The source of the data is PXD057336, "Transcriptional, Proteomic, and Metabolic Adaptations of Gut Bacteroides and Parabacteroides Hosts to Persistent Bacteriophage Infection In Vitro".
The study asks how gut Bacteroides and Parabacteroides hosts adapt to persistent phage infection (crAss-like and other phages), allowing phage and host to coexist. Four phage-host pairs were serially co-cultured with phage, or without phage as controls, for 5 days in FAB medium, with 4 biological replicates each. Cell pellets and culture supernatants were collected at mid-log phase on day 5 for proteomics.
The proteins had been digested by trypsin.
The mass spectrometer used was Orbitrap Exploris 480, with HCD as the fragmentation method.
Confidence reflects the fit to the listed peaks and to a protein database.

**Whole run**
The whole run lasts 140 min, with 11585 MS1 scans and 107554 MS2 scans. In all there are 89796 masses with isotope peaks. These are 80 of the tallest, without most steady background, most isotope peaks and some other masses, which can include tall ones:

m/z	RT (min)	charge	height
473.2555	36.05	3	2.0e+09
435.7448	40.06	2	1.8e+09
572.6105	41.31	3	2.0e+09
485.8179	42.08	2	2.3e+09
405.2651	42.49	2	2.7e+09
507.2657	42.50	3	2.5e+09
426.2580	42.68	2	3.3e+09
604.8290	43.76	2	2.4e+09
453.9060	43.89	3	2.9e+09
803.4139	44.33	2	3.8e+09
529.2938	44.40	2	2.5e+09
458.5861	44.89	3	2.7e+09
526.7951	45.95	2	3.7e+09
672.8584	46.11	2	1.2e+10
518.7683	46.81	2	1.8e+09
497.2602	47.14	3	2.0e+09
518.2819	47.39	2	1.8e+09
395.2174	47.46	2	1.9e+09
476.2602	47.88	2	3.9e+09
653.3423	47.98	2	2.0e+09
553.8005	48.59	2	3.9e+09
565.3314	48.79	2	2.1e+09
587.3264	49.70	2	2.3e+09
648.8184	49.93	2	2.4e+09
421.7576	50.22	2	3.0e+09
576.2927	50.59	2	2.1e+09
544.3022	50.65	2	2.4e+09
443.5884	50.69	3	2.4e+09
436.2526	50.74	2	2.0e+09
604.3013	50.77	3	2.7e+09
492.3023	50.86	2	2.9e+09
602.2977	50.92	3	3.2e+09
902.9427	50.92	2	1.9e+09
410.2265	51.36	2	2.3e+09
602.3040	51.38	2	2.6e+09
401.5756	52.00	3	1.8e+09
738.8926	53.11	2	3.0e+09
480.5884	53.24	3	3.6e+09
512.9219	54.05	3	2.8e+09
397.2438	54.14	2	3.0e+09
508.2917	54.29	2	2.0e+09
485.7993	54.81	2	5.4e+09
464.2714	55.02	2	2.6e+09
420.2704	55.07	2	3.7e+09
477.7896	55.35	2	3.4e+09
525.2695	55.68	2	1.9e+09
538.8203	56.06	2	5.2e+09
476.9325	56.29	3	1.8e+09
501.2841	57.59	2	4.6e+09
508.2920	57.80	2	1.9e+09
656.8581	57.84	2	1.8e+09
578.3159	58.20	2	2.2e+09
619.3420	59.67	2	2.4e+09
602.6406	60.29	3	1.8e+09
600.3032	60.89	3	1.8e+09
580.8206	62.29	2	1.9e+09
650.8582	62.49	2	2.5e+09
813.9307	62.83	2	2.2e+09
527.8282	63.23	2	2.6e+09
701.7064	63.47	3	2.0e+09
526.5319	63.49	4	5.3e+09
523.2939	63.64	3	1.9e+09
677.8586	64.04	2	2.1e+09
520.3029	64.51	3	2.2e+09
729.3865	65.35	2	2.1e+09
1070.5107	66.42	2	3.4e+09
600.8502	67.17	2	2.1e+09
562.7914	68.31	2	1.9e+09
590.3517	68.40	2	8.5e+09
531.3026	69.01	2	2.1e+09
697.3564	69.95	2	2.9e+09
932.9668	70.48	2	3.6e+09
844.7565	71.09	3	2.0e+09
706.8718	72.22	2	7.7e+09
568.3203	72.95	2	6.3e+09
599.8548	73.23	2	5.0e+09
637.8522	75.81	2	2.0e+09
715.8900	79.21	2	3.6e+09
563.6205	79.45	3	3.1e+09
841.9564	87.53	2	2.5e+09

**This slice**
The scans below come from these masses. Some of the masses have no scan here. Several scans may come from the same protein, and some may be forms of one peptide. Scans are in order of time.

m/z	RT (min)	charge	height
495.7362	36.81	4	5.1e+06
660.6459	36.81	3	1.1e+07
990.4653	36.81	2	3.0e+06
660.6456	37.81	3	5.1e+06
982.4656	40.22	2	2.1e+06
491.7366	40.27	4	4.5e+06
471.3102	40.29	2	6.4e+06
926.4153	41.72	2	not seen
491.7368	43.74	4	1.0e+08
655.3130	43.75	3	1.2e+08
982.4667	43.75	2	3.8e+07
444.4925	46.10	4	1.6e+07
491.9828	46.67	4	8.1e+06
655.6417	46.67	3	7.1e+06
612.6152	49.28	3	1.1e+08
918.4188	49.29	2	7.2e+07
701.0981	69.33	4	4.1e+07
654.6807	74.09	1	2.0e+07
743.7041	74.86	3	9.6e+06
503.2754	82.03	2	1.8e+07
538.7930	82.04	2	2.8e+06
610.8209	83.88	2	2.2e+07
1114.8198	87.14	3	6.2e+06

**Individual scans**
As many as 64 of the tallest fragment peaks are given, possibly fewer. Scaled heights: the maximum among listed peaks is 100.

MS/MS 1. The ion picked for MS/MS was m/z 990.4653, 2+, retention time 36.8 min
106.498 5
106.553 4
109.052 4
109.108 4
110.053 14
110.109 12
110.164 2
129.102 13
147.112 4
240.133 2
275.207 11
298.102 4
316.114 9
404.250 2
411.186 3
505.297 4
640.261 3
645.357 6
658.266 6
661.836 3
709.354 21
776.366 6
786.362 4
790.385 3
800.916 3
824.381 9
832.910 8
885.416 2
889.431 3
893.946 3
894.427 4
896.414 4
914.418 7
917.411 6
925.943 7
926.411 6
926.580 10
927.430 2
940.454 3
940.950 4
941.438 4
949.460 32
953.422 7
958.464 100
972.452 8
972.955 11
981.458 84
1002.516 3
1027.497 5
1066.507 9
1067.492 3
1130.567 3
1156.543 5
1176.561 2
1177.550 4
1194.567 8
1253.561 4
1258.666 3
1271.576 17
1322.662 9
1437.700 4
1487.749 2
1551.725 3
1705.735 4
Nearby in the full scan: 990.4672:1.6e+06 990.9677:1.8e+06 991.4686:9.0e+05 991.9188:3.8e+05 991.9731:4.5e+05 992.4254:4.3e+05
Sequences that fit: {"EGELNDKQLEDGM[Oxidation]TEKK": 0.99}
Assignments: y1 +K (147.112) | y2 +K (275.207) | y3 +E (404.250) | y4 +T (505.297) | y6 +GM[Oxidation] (709.354) | y7 +D (824.381) | y8 +E (953.422) | y9 +L (1066.507) | y10 +Q (1194.567) | y11 +K (1322.662) | y11 2+ (661.836) | y12 +D (1437.700) | y13 +N (1551.725) | y13 2+ (776.366) | y14 2+ +L (832.910) | y16 2+ +GE (925.943) | b3 +EGE (316.114) | b6 +LND (658.266) | b7 +K (786.362) | b8 +Q (914.418) | b9 +L (1027.497) | b10 +E (1156.543) | b11 +D (1271.576) | b15 (1705.735) | b16 2+ +K (917.411) | y1-H2O (129.102) | y6-CH4SO (645.357) | y8-CH4SO (889.431) | y9-CH4SO (1002.516) | y10-CH4SO (1130.567) | y10-H2O (1176.561) | y10-NH3 (1177.550) | y11-CH4SO (1258.666) | y14-CH4SO 2+ (800.916) | y16-CH4SO 2+ (893.946) | b3-H2O (298.102) | b4-H2O (411.186) | b6-H2O (640.261) | b8-H2O (896.414) | b11-H2O (1253.561) | precursor-CH4SO 2+ (958.464) | precursor-H2O 2+ (981.458)

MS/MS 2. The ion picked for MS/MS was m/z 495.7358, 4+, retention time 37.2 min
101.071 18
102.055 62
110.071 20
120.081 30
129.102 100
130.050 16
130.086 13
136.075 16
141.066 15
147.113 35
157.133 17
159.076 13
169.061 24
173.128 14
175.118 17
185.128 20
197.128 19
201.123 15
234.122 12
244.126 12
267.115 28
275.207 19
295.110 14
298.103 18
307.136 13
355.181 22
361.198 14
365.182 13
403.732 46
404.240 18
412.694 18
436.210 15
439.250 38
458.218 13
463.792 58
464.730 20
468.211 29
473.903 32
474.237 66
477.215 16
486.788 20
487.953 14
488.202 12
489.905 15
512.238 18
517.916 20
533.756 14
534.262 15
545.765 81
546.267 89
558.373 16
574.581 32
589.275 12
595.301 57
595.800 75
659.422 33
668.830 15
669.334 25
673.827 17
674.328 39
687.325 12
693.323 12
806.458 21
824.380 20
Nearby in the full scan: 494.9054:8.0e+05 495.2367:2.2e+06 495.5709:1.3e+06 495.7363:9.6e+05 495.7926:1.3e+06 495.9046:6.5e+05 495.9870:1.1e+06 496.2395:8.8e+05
The same neutral mass as scan 1, at another charge and at about the same time. The peaks in common include that scan's y1, y2 and y7.
Sequences that fit: {"EGELNDKQLEDGM[Oxidation]TEKK": 0.90}
Assignments: y1 +K (147.113) | y2 +K (275.207) | y6 2+ (355.181) | y7 +D (824.380) | y7 2+ (412.694) | y8 2+ +E (477.215) | y9 2+ +L (533.756) | y13 3+ (517.916) | y1-H2O (129.102) | y1-NH3 (130.086) | y8-H2O 2+ (468.211) | y10-NH3 2+ (589.275) | b2-H2O (169.061) | b3-H2O (298.103) | a1 (102.055) | a2 (159.076) | immonium Q (101.071) | y9 2+ iso1 (534.262)

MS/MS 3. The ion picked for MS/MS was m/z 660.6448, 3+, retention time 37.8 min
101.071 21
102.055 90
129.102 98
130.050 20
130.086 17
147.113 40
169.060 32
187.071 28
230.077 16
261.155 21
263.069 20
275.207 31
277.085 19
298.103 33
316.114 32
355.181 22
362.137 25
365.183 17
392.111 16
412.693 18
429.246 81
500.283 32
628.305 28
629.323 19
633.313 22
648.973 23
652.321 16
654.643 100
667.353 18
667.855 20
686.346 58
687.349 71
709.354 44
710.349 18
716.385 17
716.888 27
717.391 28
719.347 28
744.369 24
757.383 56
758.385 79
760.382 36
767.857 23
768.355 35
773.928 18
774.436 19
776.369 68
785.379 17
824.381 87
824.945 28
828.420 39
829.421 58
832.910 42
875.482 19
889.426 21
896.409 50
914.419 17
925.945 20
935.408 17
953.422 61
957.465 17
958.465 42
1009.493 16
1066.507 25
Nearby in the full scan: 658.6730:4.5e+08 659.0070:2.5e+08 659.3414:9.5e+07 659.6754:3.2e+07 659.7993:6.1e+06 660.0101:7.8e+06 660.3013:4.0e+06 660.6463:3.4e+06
The same neutral mass as scan 2, in a different charge state. Shared peaks include that scan's y1, y2, y6 2+, y7 and y7 2+.
Sequences that fit: {"EGELNDKQLEDGM[Oxidation]TEKK": 0.99}
Assignments: y1 +K (147.113) | y2 +K (275.207) | y6 (709.354) | y6 2+ (355.181) | y7 +D (824.381) | y7 2+ (412.693) | y8 +E (953.422) | y9 +L (1066.507) | y12 2+ +DKQ (719.347) | y13 2+ +N (776.369) | y14 2+ +L (832.910) | y16 2+ +GE (925.945) | b2 +EG (187.071) | b3 +E (316.114) | b8 (914.419) | y1-H2O (129.102) | y1-NH3 (130.086) | y7-CH4SO (760.382) | y8-CH4SO (889.426) | y8-H2O (935.408) | y12-CH4SO 2+ (687.349) | y12-H2O 2+ (710.349) | y13-CH4SO 2+ (744.369) | y13-NH3 2+ (767.857) | b2-H2O (169.060) | b3-H2O (298.103) | b7-H2O (768.355) | b8-H2O (896.409) | b9-H2O (1009.493) | a1 (102.055) | precursor-H2O 3+ (654.643) | ND internal (230.077) | immonium Q (101.071)
Probable co-eluting peptide: VDM[Oxidation]EAAGEAPANK, 2+, precursor 659.80. Ions: y2 (261.155) | b3 (362.137) | y4 (429.246) | y5 (500.283) | y6 (629.323) | y7 (686.346) | y8 (757.383) | y9 (828.420) | y10 (957.465)

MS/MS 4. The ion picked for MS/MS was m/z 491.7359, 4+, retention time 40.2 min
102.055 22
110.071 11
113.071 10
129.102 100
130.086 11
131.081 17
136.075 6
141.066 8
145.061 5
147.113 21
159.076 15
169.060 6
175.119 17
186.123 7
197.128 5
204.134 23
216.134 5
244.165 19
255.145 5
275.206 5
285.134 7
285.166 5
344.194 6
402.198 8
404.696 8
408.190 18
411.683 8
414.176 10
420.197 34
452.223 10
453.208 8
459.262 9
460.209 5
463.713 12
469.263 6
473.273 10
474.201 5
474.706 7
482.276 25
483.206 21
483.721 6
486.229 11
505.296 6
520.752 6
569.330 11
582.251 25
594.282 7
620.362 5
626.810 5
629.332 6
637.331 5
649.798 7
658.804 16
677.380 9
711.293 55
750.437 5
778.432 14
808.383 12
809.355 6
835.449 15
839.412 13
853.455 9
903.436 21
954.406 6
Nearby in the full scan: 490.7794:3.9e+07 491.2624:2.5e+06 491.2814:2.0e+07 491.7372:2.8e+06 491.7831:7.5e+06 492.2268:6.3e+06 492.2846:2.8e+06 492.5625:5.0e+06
Relative to scan 3, this peptide measures about 16.00 Da lighter. Recurring here: scan 3's y1 and y2. Shifted by that mass, divided by the ion's charge: scan 3's y7 to 808.383, y7 2+ to 404.696.
Sequences that fit: {"EGELNDKQLEDGMTEKK": 0.90}
Assignments: y1 +K (147.113) | y2 +K (275.206) | y4 +TE (505.296) | y7 +DGM (808.383) | y7 2+ (404.696) | y1-H2O (129.102) | y1-NH3 (130.086) | y8-H2O 2+ (460.209) | b2-H2O (169.060) | a1 (102.055) | a2 (159.076)

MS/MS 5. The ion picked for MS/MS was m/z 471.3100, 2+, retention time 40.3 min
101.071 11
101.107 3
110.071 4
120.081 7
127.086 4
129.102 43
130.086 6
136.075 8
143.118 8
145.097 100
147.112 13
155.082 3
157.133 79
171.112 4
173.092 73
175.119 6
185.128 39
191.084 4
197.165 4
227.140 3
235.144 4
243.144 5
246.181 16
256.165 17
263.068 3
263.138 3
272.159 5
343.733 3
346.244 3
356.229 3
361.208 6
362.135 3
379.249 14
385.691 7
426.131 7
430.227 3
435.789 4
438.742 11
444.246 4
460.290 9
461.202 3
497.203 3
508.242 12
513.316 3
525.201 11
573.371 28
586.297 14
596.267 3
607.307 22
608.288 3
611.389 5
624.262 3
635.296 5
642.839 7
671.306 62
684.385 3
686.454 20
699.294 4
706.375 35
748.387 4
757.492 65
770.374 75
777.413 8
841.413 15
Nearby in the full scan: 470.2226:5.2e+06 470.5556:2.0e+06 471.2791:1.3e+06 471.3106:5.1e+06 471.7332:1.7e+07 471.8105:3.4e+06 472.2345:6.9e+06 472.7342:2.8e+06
Sequences that fit: {"AIAIINKAK": 0.99}
Assignments: y1 +K (147.112) | y3 +KA (346.244) | y4 +N (460.290) | y5 +I (573.371) | y6 +I (686.454) | y6 2+ (343.733) | y7 +A (757.492) | y7 2+ (379.249) | y8 2+ +I (435.789) | b2 +AI (185.128) | b3 +A (256.165) | y1-H2O (129.102) | y1-NH3 (130.086) | a2 (157.133) | INK internal (356.229) | immonium K (101.107)
Probable co-eluting peptide: TAVYM[Oxidation]DVK, 2+, precursor 471.73. Ions: b2 (173.092) | y2 (246.181) | b3 (272.159) | y3 (361.208) | y4 (508.242) | y5 (671.306) | y6 (770.374) | y7 (841.413)

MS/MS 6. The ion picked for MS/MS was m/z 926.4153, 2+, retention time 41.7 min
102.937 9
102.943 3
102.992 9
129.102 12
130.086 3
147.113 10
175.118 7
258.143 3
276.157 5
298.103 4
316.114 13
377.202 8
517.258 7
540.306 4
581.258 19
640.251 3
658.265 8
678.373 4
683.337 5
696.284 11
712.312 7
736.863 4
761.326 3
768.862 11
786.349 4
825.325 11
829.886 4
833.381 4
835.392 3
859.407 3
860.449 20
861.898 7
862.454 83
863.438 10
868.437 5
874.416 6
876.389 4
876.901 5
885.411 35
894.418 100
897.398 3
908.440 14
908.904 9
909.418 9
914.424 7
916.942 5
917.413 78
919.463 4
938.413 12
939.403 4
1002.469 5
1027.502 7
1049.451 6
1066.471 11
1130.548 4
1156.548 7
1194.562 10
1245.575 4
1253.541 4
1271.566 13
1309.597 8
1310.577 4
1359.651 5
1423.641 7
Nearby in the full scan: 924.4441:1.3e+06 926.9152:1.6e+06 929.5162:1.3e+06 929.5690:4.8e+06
Against scan 3, this peptide measures about 128.10 Da lighter. Shared peaks include scan 3's b3, b8 and y1. Moved by the same mass, divided by the ion's charge: scan 3's y6 to 581.258 (y5 here), y7 to 696.284 (y6 here), y8 to 825.325 (y7 here), y9 to 938.413 (y8 here), y13 2+ to 712.312 (y12 2+ here).
Sequences that fit: {"EGELNDKQLEDGM[Oxidation]TEK": 0.99}
Assignments: y1 +K (147.113) | y2 +E (276.157) | y3 +T (377.202) | y5 +GM[Oxidation] (581.258) | y6 +D (696.284) | y7 +E (825.325) | y8 +L (938.413) | y9 +Q (1066.471) | y10 +K (1194.562) | y11 +D (1309.597) | y12 +N (1423.641) | y12 2+ (712.312) | y13 2+ +L (768.862) | y14 2+ +E (833.381) | y15 2+ +G (861.898) | b3 +EGE (316.114) | b6 +LND (658.265) | b7 +K (786.349) | b8 +Q (914.424) | b9 +L (1027.502) | b10 +E (1156.548) | b11 +D (1271.566) | y1-H2O (129.102) | y1-NH3 (130.086) | y2-H2O (258.143) | y5-CH4SO (517.258) | y7-CH4SO (761.326) | y8-CH4SO (874.416) | y9-CH4SO (1002.469) | y9-NH3 (1049.451) | y13-CH4SO 2+ (736.863) | b3-H2O (298.103) | b6-H2O (640.251) | b8-NH3 (897.398) | b12-H2O (1310.577) | precursor-CH4SO 2+ (894.418) | precursor-H2O 2+ (917.413)

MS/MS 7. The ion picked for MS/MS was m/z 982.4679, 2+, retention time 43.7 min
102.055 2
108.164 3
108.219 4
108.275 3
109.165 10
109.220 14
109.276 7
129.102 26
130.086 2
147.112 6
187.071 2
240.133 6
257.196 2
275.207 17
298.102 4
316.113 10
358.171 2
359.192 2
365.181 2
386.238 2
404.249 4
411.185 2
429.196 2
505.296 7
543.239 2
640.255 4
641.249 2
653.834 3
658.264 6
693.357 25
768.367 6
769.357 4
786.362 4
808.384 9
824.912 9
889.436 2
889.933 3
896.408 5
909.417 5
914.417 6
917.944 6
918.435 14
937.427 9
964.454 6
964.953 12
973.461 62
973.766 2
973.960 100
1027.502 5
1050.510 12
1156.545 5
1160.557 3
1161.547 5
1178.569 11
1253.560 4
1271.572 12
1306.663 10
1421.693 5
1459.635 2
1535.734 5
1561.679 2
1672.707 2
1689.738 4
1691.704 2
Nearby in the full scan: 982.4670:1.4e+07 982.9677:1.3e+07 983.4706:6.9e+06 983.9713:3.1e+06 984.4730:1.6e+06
The same neutral mass as scan 4, at another charge, but 3 min later. Shared peaks include that scan's y1, y2, y4 and y7.
Sequences that fit: {"EGELNDKQLEDGMTEKK": 0.99}
Assignments: y1 +K (147.112) | y2 +K (275.207) | y3 +E (404.249) | y4 +T (505.296) | y6 +GM (693.357) | y7 +D (808.384) | y8 +E (937.427) | y9 +L (1050.510) | y10 +Q (1178.569) | y11 +K (1306.663) | y11 2+ (653.834) | y12 +D (1421.693) | y13 +N (1535.734) | y13 2+ (768.367) | y14 2+ +L (824.912) | y15 2+ +E (889.436) | y16 2+ +G (917.944) | b2 +EG (187.071) | b3 +E (316.113) | b4 +L (429.196) | b5 +N (543.239) | b6 +D (658.264) | b7 +K (786.362) | b8 +Q (914.417) | b9 +L (1027.502) | b10 +E (1156.545) | b11 +D (1271.572) | b13 +GM (1459.635) | b16 2+ +TEK (909.417) | y1-H2O (129.102) | y1-NH3 (130.086) | y2-H2O (257.196) | y3-H2O (386.238) | y10-H2O (1160.557) | y10-NH3 (1161.547) | b3-H2O (298.102) | b4-H2O (411.185) | b6-H2O (640.255) | b8-H2O (896.408) | b11-H2O (1253.560) | b15-NH3 (1672.707) | a1 (102.055) | precursor-H2O 2+ (973.461) | precursor-NH3 2+ (973.960) | NDK internal (358.171) | TEK internal (359.192) | y15 2+ iso1 (889.933)

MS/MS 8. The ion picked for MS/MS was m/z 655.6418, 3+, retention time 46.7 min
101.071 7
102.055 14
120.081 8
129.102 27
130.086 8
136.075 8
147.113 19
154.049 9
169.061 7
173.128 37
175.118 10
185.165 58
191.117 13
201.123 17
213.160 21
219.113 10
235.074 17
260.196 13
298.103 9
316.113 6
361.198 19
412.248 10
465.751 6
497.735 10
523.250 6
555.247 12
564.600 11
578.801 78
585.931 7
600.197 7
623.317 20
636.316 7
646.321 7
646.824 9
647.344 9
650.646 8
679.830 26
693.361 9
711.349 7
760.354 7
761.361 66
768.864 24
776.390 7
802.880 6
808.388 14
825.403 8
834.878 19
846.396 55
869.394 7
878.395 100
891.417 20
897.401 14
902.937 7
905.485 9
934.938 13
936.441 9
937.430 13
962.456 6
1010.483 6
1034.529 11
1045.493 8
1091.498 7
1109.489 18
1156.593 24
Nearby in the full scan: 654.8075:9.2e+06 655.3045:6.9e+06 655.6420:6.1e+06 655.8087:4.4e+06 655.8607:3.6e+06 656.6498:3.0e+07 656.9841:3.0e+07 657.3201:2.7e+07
Against scan 7, this peptide measures about 0.98 Da heavier. Recurring here: scan 7's b3, y1, y6, y7 and y8. Shifted by that mass, divided by the ion's charge: scan 7's y13 2+ to 768.864, y14 2+ to 825.403.
Sequences that fit: {"EGELN[Deamidated]DKQLEDGMTEKK": 0.90}
Assignments: y1 +K (147.113) | y6 (693.361) | y7 +D (808.388) | y8 +E (937.430) | y12 2+ (711.349) | y13 2+ +N[Deamidated] (768.864) | y14 2+ +L (825.403) | b3 +EGE (316.113) | y1-H2O (129.102) | y1-NH3 (130.086) | y13-NH3 2+ (760.354) | b2-H2O (169.061) | b3-H2O (298.103) | b8-H2O (897.401) | b9-H2O (1010.483) | a1 (102.055) | immonium Q (101.071)

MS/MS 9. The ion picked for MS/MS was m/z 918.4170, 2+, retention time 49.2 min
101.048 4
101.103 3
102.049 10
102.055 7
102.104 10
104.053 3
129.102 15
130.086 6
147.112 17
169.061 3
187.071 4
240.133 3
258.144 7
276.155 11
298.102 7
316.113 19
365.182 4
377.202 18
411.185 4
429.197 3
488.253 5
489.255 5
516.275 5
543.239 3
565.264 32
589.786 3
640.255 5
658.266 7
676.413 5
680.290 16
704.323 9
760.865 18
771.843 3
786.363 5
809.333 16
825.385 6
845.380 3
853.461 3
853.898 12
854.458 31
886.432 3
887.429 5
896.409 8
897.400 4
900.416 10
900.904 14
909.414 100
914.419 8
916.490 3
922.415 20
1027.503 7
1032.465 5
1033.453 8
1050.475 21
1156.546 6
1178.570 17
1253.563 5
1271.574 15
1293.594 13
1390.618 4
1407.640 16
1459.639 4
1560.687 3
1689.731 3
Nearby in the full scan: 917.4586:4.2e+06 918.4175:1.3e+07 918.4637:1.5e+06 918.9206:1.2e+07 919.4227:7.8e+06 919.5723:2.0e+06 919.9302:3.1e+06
Compared with scan 6, this peptide measures about 16.00 Da lighter. Shared peaks include that scan's b7, b8, b9, b10, b11, y1, y2 and y3. Moved by the same mass: that scan's y5 to 565.264, y6 to 680.290, y7 to 809.333, y8 to 922.415, y9 to 1050.475.
Sequences that fit: {"EGELNDKQLEDGMTEK": 0.99}
Assignments: y1 +K (147.112) | y2 +E (276.155) | y3 +T (377.202) | y5 +GM (565.264) | y6 +D (680.290) | y7 +E (809.333) | y8 +L (922.415) | y9 +Q (1050.475) | y10 +K (1178.570) | y10 2+ (589.786) | y11 +D (1293.594) | y12 +N (1407.640) | y12 2+ (704.323) | y13 2+ +L (760.865) | y14 2+ +E (825.385) | y15 2+ +G (853.898) | b2 +EG (187.071) | b3 +E (316.113) | b4 +L (429.197) | b5 +N (543.239) | b6 +D (658.266) | b7 +K (786.363) | b8 +Q (914.419) | b9 +L (1027.503) | b10 +E (1156.546) | b11 +D (1271.574) | b13 +GM (1459.639) | b14 +T (1560.687) | b15 +E (1689.731) | y1-H2O (129.102) | y1-NH3 (130.086) | y2-H2O (258.144) | y9-H2O (1032.465) | y9-NH3 (1033.453) | y12-NH3 (1390.618) | b2-H2O (169.061) | b3-H2O (298.102) | b4-H2O (411.185) | b6-H2O (640.255) | b8-H2O (896.409) | b8-NH3 (897.400) | b11-H2O (1253.563) | b14-H2O 2+ (771.843) | a1 (102.055) | precursor-H2O 2+ (909.414) | immonium M (104.053)

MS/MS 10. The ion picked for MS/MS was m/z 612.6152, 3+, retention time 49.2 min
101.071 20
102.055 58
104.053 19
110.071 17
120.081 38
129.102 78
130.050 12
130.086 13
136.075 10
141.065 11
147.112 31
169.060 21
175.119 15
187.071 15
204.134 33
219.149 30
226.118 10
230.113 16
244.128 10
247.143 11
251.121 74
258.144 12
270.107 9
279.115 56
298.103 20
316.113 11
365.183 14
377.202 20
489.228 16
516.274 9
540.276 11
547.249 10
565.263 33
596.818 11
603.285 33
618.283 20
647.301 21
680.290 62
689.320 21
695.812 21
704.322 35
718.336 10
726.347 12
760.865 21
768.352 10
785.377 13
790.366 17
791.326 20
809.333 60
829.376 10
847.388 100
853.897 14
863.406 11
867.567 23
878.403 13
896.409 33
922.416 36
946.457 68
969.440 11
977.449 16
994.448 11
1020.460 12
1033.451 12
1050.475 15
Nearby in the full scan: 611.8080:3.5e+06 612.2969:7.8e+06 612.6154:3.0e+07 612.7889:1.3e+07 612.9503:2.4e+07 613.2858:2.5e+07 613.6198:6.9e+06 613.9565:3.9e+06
The same neutral mass as scan 9, at another charge and at about the same time. Shared peaks include scan 9's y5, y6, y7, y8, y9, y12 2+, y13 2+ and y15 2+.
Sequences that fit: {"EGELNDKQLEDGMTEK": 0.99}
Assignments: y1 +K (147.112) | y3 +TE (377.202) | y5 +GM (565.263) | y6 +D (680.290) | y7 +E (809.333) | y8 +L (922.416) | y9 +Q (1050.475) | y11 2+ +DK (647.301) | y12 2+ +N (704.322) | y13 2+ +L (760.865) | y15 2+ +GE (853.897) | b2 +EG (187.071) | b3 +E (316.113) | y1-H2O (129.102) | y1-NH3 (130.086) | y2-H2O (258.144) | y5-H2O (547.249) | y7-H2O (791.326) | y9-NH3 (1033.451) | y12-NH3 2+ (695.812) | b2-H2O (169.060) | b3-H2O (298.103) | b7-H2O (768.352) | b8-H2O (896.409) | a1 (102.055) | DK internal (244.128) | immonium Q (101.071) | immonium M (104.053)
Probable co-eluting peptide: MFVGTAAQEDR, 2+, precursor 612.78. Ions: y1 (175.119) | b2 (279.115) | y5 (618.283) | y6 (689.320) | y7 (790.366) | y8 (847.388) | y9 (946.457)

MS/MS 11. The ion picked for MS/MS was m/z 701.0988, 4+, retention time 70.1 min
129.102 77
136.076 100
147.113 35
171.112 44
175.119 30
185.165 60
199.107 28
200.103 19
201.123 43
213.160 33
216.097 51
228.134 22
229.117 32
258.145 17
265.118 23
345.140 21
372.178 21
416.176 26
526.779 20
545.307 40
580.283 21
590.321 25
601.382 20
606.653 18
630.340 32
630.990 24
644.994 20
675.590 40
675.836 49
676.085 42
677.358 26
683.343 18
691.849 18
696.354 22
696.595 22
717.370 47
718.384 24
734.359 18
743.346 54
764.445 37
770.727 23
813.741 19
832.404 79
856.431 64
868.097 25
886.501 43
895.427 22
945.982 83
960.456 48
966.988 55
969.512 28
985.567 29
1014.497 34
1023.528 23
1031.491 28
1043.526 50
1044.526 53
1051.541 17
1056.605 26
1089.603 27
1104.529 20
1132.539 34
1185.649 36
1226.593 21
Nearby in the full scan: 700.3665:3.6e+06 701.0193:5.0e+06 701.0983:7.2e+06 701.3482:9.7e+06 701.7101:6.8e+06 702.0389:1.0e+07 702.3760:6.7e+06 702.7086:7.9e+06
Sequences that fit: {"TPYETYLN[Deamidated]GLDKQEIANMKDVQTK selected as M+1": 0.35, "other": 0.65}
Assignments: y1 +K (147.113) | y16 3+ (606.653) | y17 2+ +N[Deamidated] (966.988) | y17 3+ (644.994) | y18 2+ +L (1023.528) | y20 3+ +TY (770.727) | y21 3+ +E (813.741) | y22 3+ +Y (868.097) | y23 4+ +P (675.590) | b2 +TP (199.107) | y1-H2O (129.102) | a2 (171.112) | precursor-NH3 4+ (696.595) | immonium Y (136.076) | y23 4+ iso1 (675.836) | y23 4+ iso2 (676.085)

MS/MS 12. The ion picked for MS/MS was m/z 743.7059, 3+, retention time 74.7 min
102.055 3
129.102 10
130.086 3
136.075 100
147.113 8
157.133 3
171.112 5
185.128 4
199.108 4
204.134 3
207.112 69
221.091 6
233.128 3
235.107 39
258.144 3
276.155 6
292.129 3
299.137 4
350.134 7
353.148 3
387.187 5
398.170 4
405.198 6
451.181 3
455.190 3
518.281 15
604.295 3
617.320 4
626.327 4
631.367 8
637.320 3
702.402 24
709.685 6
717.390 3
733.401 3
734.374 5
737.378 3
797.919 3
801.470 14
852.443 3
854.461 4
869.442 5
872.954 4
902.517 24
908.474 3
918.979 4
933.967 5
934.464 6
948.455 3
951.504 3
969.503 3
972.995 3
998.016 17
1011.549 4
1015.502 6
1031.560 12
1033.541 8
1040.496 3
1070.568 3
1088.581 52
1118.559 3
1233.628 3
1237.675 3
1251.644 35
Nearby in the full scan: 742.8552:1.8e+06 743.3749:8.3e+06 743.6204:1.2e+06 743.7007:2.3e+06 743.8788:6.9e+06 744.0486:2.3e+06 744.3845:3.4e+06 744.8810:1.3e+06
Sequences that fit: {"TPYETYLNGLDKQEIANMK selected as M+1": 0.60, "other": 0.40}
Assignments: y1 +K (147.113) | y13 2+ (737.378) | y15 2+ +TY (869.442) | y16 2+ +E (933.967) | y17 2+ +Y (1015.502) | y18 3+ +P (709.685) | b2 +TP (199.108) | y1-H2O (129.102) | y1-NH3 (130.086) | a2 (171.112) | immonium E (102.055) | immonium Y (136.075) | y16 2+ iso1 (934.464)

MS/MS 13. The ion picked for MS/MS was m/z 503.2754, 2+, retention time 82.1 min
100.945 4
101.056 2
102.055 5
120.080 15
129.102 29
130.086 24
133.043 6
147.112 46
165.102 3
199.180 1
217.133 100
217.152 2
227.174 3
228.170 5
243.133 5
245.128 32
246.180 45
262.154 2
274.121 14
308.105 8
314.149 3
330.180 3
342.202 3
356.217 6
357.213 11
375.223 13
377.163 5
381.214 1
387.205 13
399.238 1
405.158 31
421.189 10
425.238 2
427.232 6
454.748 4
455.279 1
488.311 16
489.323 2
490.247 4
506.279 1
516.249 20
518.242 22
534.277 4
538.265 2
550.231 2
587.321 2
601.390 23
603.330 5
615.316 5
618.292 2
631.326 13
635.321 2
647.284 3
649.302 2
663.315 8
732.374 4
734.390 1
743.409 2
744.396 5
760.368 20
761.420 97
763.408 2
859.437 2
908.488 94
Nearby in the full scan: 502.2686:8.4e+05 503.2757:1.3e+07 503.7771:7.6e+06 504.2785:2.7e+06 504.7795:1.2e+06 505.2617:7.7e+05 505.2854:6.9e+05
Sequences that fit: {"PFC[Carbamidomethyl]LLEVK": 0.99}
Assignments: y1 +K (147.112) | y2 +V (246.180) | y3 +E (375.223) | y4 +L (488.311) | y5 +L (601.390) | y6 +C[Carbamidomethyl] (761.420) | y6 2+ (381.214) | y7 +F (908.488) | y7 2+ (454.748) | b2 +PF (245.128) | b3 +C[Carbamidomethyl] (405.158) | b4 +L (518.242) | b5 +L (631.326) | b6 +E (760.368) | b7 +V (859.437) | y1-H2O (129.102) | y1-NH3 (130.086) | y2-H2O (228.170) | y3-H2O (357.213) | y6-H2O (743.409) | y6-NH3 (744.396) | a2 (217.133) | a3 (377.163) | a4 (490.247) | a5 (603.330) | a6 (732.374) | LL-CO internal (199.180) | LL internal (227.174) | LE internal (243.133) | C[Carbamidomethyl]L internal (274.121) | FC[Carbamidomethyl] internal (308.105) | LEV internal (342.202) | LLE internal (356.217) | C[Carbamidomethyl]LL internal (387.205) | FC[Carbamidomethyl]L internal (421.189) | C[Carbamidomethyl]LLE internal (516.249) | FC[Carbamidomethyl]LL internal (534.277) | immonium E (102.055) | immonium F (120.080) | immonium C(cam) (133.043)

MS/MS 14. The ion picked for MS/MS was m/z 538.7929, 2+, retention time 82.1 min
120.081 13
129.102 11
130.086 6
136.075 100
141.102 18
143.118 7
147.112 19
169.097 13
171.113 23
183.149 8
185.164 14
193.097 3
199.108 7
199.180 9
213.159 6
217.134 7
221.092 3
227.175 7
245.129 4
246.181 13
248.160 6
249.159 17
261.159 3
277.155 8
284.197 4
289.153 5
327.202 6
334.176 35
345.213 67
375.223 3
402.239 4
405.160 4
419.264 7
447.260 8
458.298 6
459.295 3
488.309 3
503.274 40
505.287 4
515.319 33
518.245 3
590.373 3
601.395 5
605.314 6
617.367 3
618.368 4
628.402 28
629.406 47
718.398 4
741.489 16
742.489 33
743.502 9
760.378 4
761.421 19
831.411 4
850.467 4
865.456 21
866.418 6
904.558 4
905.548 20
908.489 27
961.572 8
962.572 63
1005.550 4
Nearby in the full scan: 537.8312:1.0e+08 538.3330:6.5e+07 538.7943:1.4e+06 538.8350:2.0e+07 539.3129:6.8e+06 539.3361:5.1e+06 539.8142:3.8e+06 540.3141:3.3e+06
Against scan 13, the neutral mass is about 71.04 Da heavier. The two peak together, so the shorter may have broken off the longer in the ion source. Recurring here: that scan's y1, y2, y3, y4, y5, y6 and y7. Shifted by that mass: that scan's b6 to 831.411 (b7 here).
Sequences that fit: {"APFC[Carbamidomethyl]LLEVK": 0.99}
Assignments: y1 +K (147.112) | y2 +V (246.181) | y3 +E (375.223) | y4 +L (488.309) | y5 +L (601.395) | y6 +C[Carbamidomethyl] (761.421) | y7 +F (908.489) | y8 +P (1005.550) | y8 2+ (503.274) | b2 +AP (169.097) | b7 (831.411) | y1-H2O (129.102) | y1-NH3 (130.086) | a2 (141.102) | PFC[Carbamidomethyl] internal (405.160) | PFC[Carbamidomethyl]L internal (518.245) | immonium F (120.081)

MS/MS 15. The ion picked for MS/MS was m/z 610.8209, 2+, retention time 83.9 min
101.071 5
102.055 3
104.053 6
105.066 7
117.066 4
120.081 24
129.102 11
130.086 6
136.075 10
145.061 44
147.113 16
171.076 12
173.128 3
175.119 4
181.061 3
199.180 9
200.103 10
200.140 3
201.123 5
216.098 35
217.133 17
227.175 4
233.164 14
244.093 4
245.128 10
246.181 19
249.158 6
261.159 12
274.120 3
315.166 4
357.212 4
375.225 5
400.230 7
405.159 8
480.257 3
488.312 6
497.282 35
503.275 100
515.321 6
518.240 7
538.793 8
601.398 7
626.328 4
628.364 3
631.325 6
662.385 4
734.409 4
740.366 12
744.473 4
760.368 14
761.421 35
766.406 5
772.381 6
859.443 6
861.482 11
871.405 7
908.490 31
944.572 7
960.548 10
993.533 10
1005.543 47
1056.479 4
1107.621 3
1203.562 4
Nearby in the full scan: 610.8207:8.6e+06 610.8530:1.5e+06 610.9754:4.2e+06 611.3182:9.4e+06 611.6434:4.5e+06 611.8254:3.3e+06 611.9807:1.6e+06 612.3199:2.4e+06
Against scan 14, the neutral mass is about 144.06 Da heavier. Shared peaks include that scan's y1, y2, y3, y4, y6, y7, y8 and y8 2+.
Sequences that fit: {"SGAPFC[Carbamidomethyl]LLEVK": 0.99}
Assignments: y1 +K (147.113) | y2 +V (246.181) | y3 +E (375.225) | y4 +L (488.312) | y6 +C[Carbamidomethyl]L (761.421) | y7 +F (908.490) | y8 +P (1005.543) | y8 2+ (503.275) | y9 2+ +A (538.793) | b2 +SG (145.061) | b3 +A (216.098) | y1-H2O (129.102) | y1-NH3 (130.086) | y3-H2O (357.212) | a2 (117.066) | LL-CO internal (199.180) | PF-CO internal (217.133) | LL internal (227.175) | PF internal (245.128) | C[Carbamidomethyl]L internal (274.120) | PFC[Carbamidomethyl] internal (405.159) | PFC[Carbamidomethyl]L internal (518.240) | PFC[Carbamidomethyl]LL internal (631.325) | PFC[Carbamidomethyl]LLE internal (760.368) | immonium E (102.055) | immonium F (120.081)
Probable co-eluting peptide: SQVSLIFGQMNEPPGAR, 3+, precursor 610.98. Ions: y1 (175.119) | b3 (315.166) | y4 (400.230) | y5 (497.282) | y6 (626.328) | b6 (628.364) | y7 (740.366) | y8 (871.405) | y11 (1203.562)

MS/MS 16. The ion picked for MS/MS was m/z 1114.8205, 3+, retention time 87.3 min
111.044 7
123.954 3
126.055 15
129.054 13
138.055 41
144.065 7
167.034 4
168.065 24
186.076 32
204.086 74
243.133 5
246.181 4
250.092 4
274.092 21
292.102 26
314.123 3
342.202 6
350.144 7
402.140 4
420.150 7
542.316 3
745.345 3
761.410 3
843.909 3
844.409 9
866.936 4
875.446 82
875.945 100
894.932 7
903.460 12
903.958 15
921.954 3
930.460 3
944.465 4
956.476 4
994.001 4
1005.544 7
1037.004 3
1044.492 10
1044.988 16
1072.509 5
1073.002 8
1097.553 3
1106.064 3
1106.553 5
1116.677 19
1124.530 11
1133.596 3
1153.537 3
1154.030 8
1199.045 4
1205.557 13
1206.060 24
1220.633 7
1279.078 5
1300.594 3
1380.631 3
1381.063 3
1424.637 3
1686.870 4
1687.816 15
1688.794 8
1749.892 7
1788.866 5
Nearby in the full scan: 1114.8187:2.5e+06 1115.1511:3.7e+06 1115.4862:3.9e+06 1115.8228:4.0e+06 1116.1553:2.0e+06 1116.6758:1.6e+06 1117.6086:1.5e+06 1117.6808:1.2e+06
Sequences that fit: no confident match

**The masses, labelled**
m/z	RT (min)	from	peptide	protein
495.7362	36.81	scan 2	EGELNDKQLEDGM[Oxidation]TEKK	Uncharacterized protein (A0A412XW09)
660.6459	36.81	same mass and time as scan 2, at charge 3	EGELNDKQLEDGM[Oxidation]TEKK	Uncharacterized protein (A0A412XW09)
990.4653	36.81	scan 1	EGELNDKQLEDGM[Oxidation]TEKK	Uncharacterized protein (A0A412XW09)
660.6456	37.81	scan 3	EGELNDKQLEDGM[Oxidation]TEKK	Uncharacterized protein (A0A412XW09)
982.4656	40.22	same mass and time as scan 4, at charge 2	EGELNDKQLEDGMTEKK	Uncharacterized protein (A0A412XW09)
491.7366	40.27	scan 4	EGELNDKQLEDGMTEKK	Uncharacterized protein (A0A412XW09)
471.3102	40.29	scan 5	AIAIINKAK	Uncharacterized protein (A0A412XW09)
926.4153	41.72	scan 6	EGELNDKQLEDGM[Oxidation]TEK	Uncharacterized protein (A0A412XW09)
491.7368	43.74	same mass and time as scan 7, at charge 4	EGELNDKQLEDGMTEKK	Uncharacterized protein (A0A412XW09)
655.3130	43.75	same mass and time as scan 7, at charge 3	EGELNDKQLEDGMTEKK	Uncharacterized protein (A0A412XW09)
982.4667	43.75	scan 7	EGELNDKQLEDGMTEKK	Uncharacterized protein (A0A412XW09)
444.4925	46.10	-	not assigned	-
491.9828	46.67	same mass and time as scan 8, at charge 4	EGELN[Deamidated]DKQLEDGMTEKK	Uncharacterized protein (A0A412XW09)
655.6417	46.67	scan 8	EGELN[Deamidated]DKQLEDGMTEKK	Uncharacterized protein (A0A412XW09)
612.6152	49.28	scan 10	EGELNDKQLEDGMTEK	Uncharacterized protein (A0A412XW09)
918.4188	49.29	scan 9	EGELNDKQLEDGMTEK	Uncharacterized protein (A0A412XW09)
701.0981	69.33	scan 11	TPYETYLN[Deamidated]GLDKQEIANMKDVQTK selected as M+1 (only a guess)	Uncharacterized protein (A0A412XW09), if the peptide is right
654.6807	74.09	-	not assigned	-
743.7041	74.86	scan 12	TPYETYLNGLDKQEIANMK selected as M+1 (uncertain)	Uncharacterized protein (A0A412XW09), if the peptide is right
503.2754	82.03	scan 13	PFC[Carbamidomethyl]LLEVK	Uncharacterized protein (A0A412XW09)
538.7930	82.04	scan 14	APFC[Carbamidomethyl]LLEVK	Uncharacterized protein (A0A412XW09)
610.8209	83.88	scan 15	SGAPFC[Carbamidomethyl]LLEVK	Uncharacterized protein (A0A412XW09)
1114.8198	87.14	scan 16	not assigned	-

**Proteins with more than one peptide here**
- Scans 1, 2, 3, 4, 5, 6, 7, 8, 9, 10, 13, 14 and 15: 6 peptides of Uncharacterized protein (DWW10_19995, A0A412XW09, Bacteroides intestinalis). These scans cover residues 85-110 and 171-181 of its 228 residues. Scans 11 and 12 may belong here too.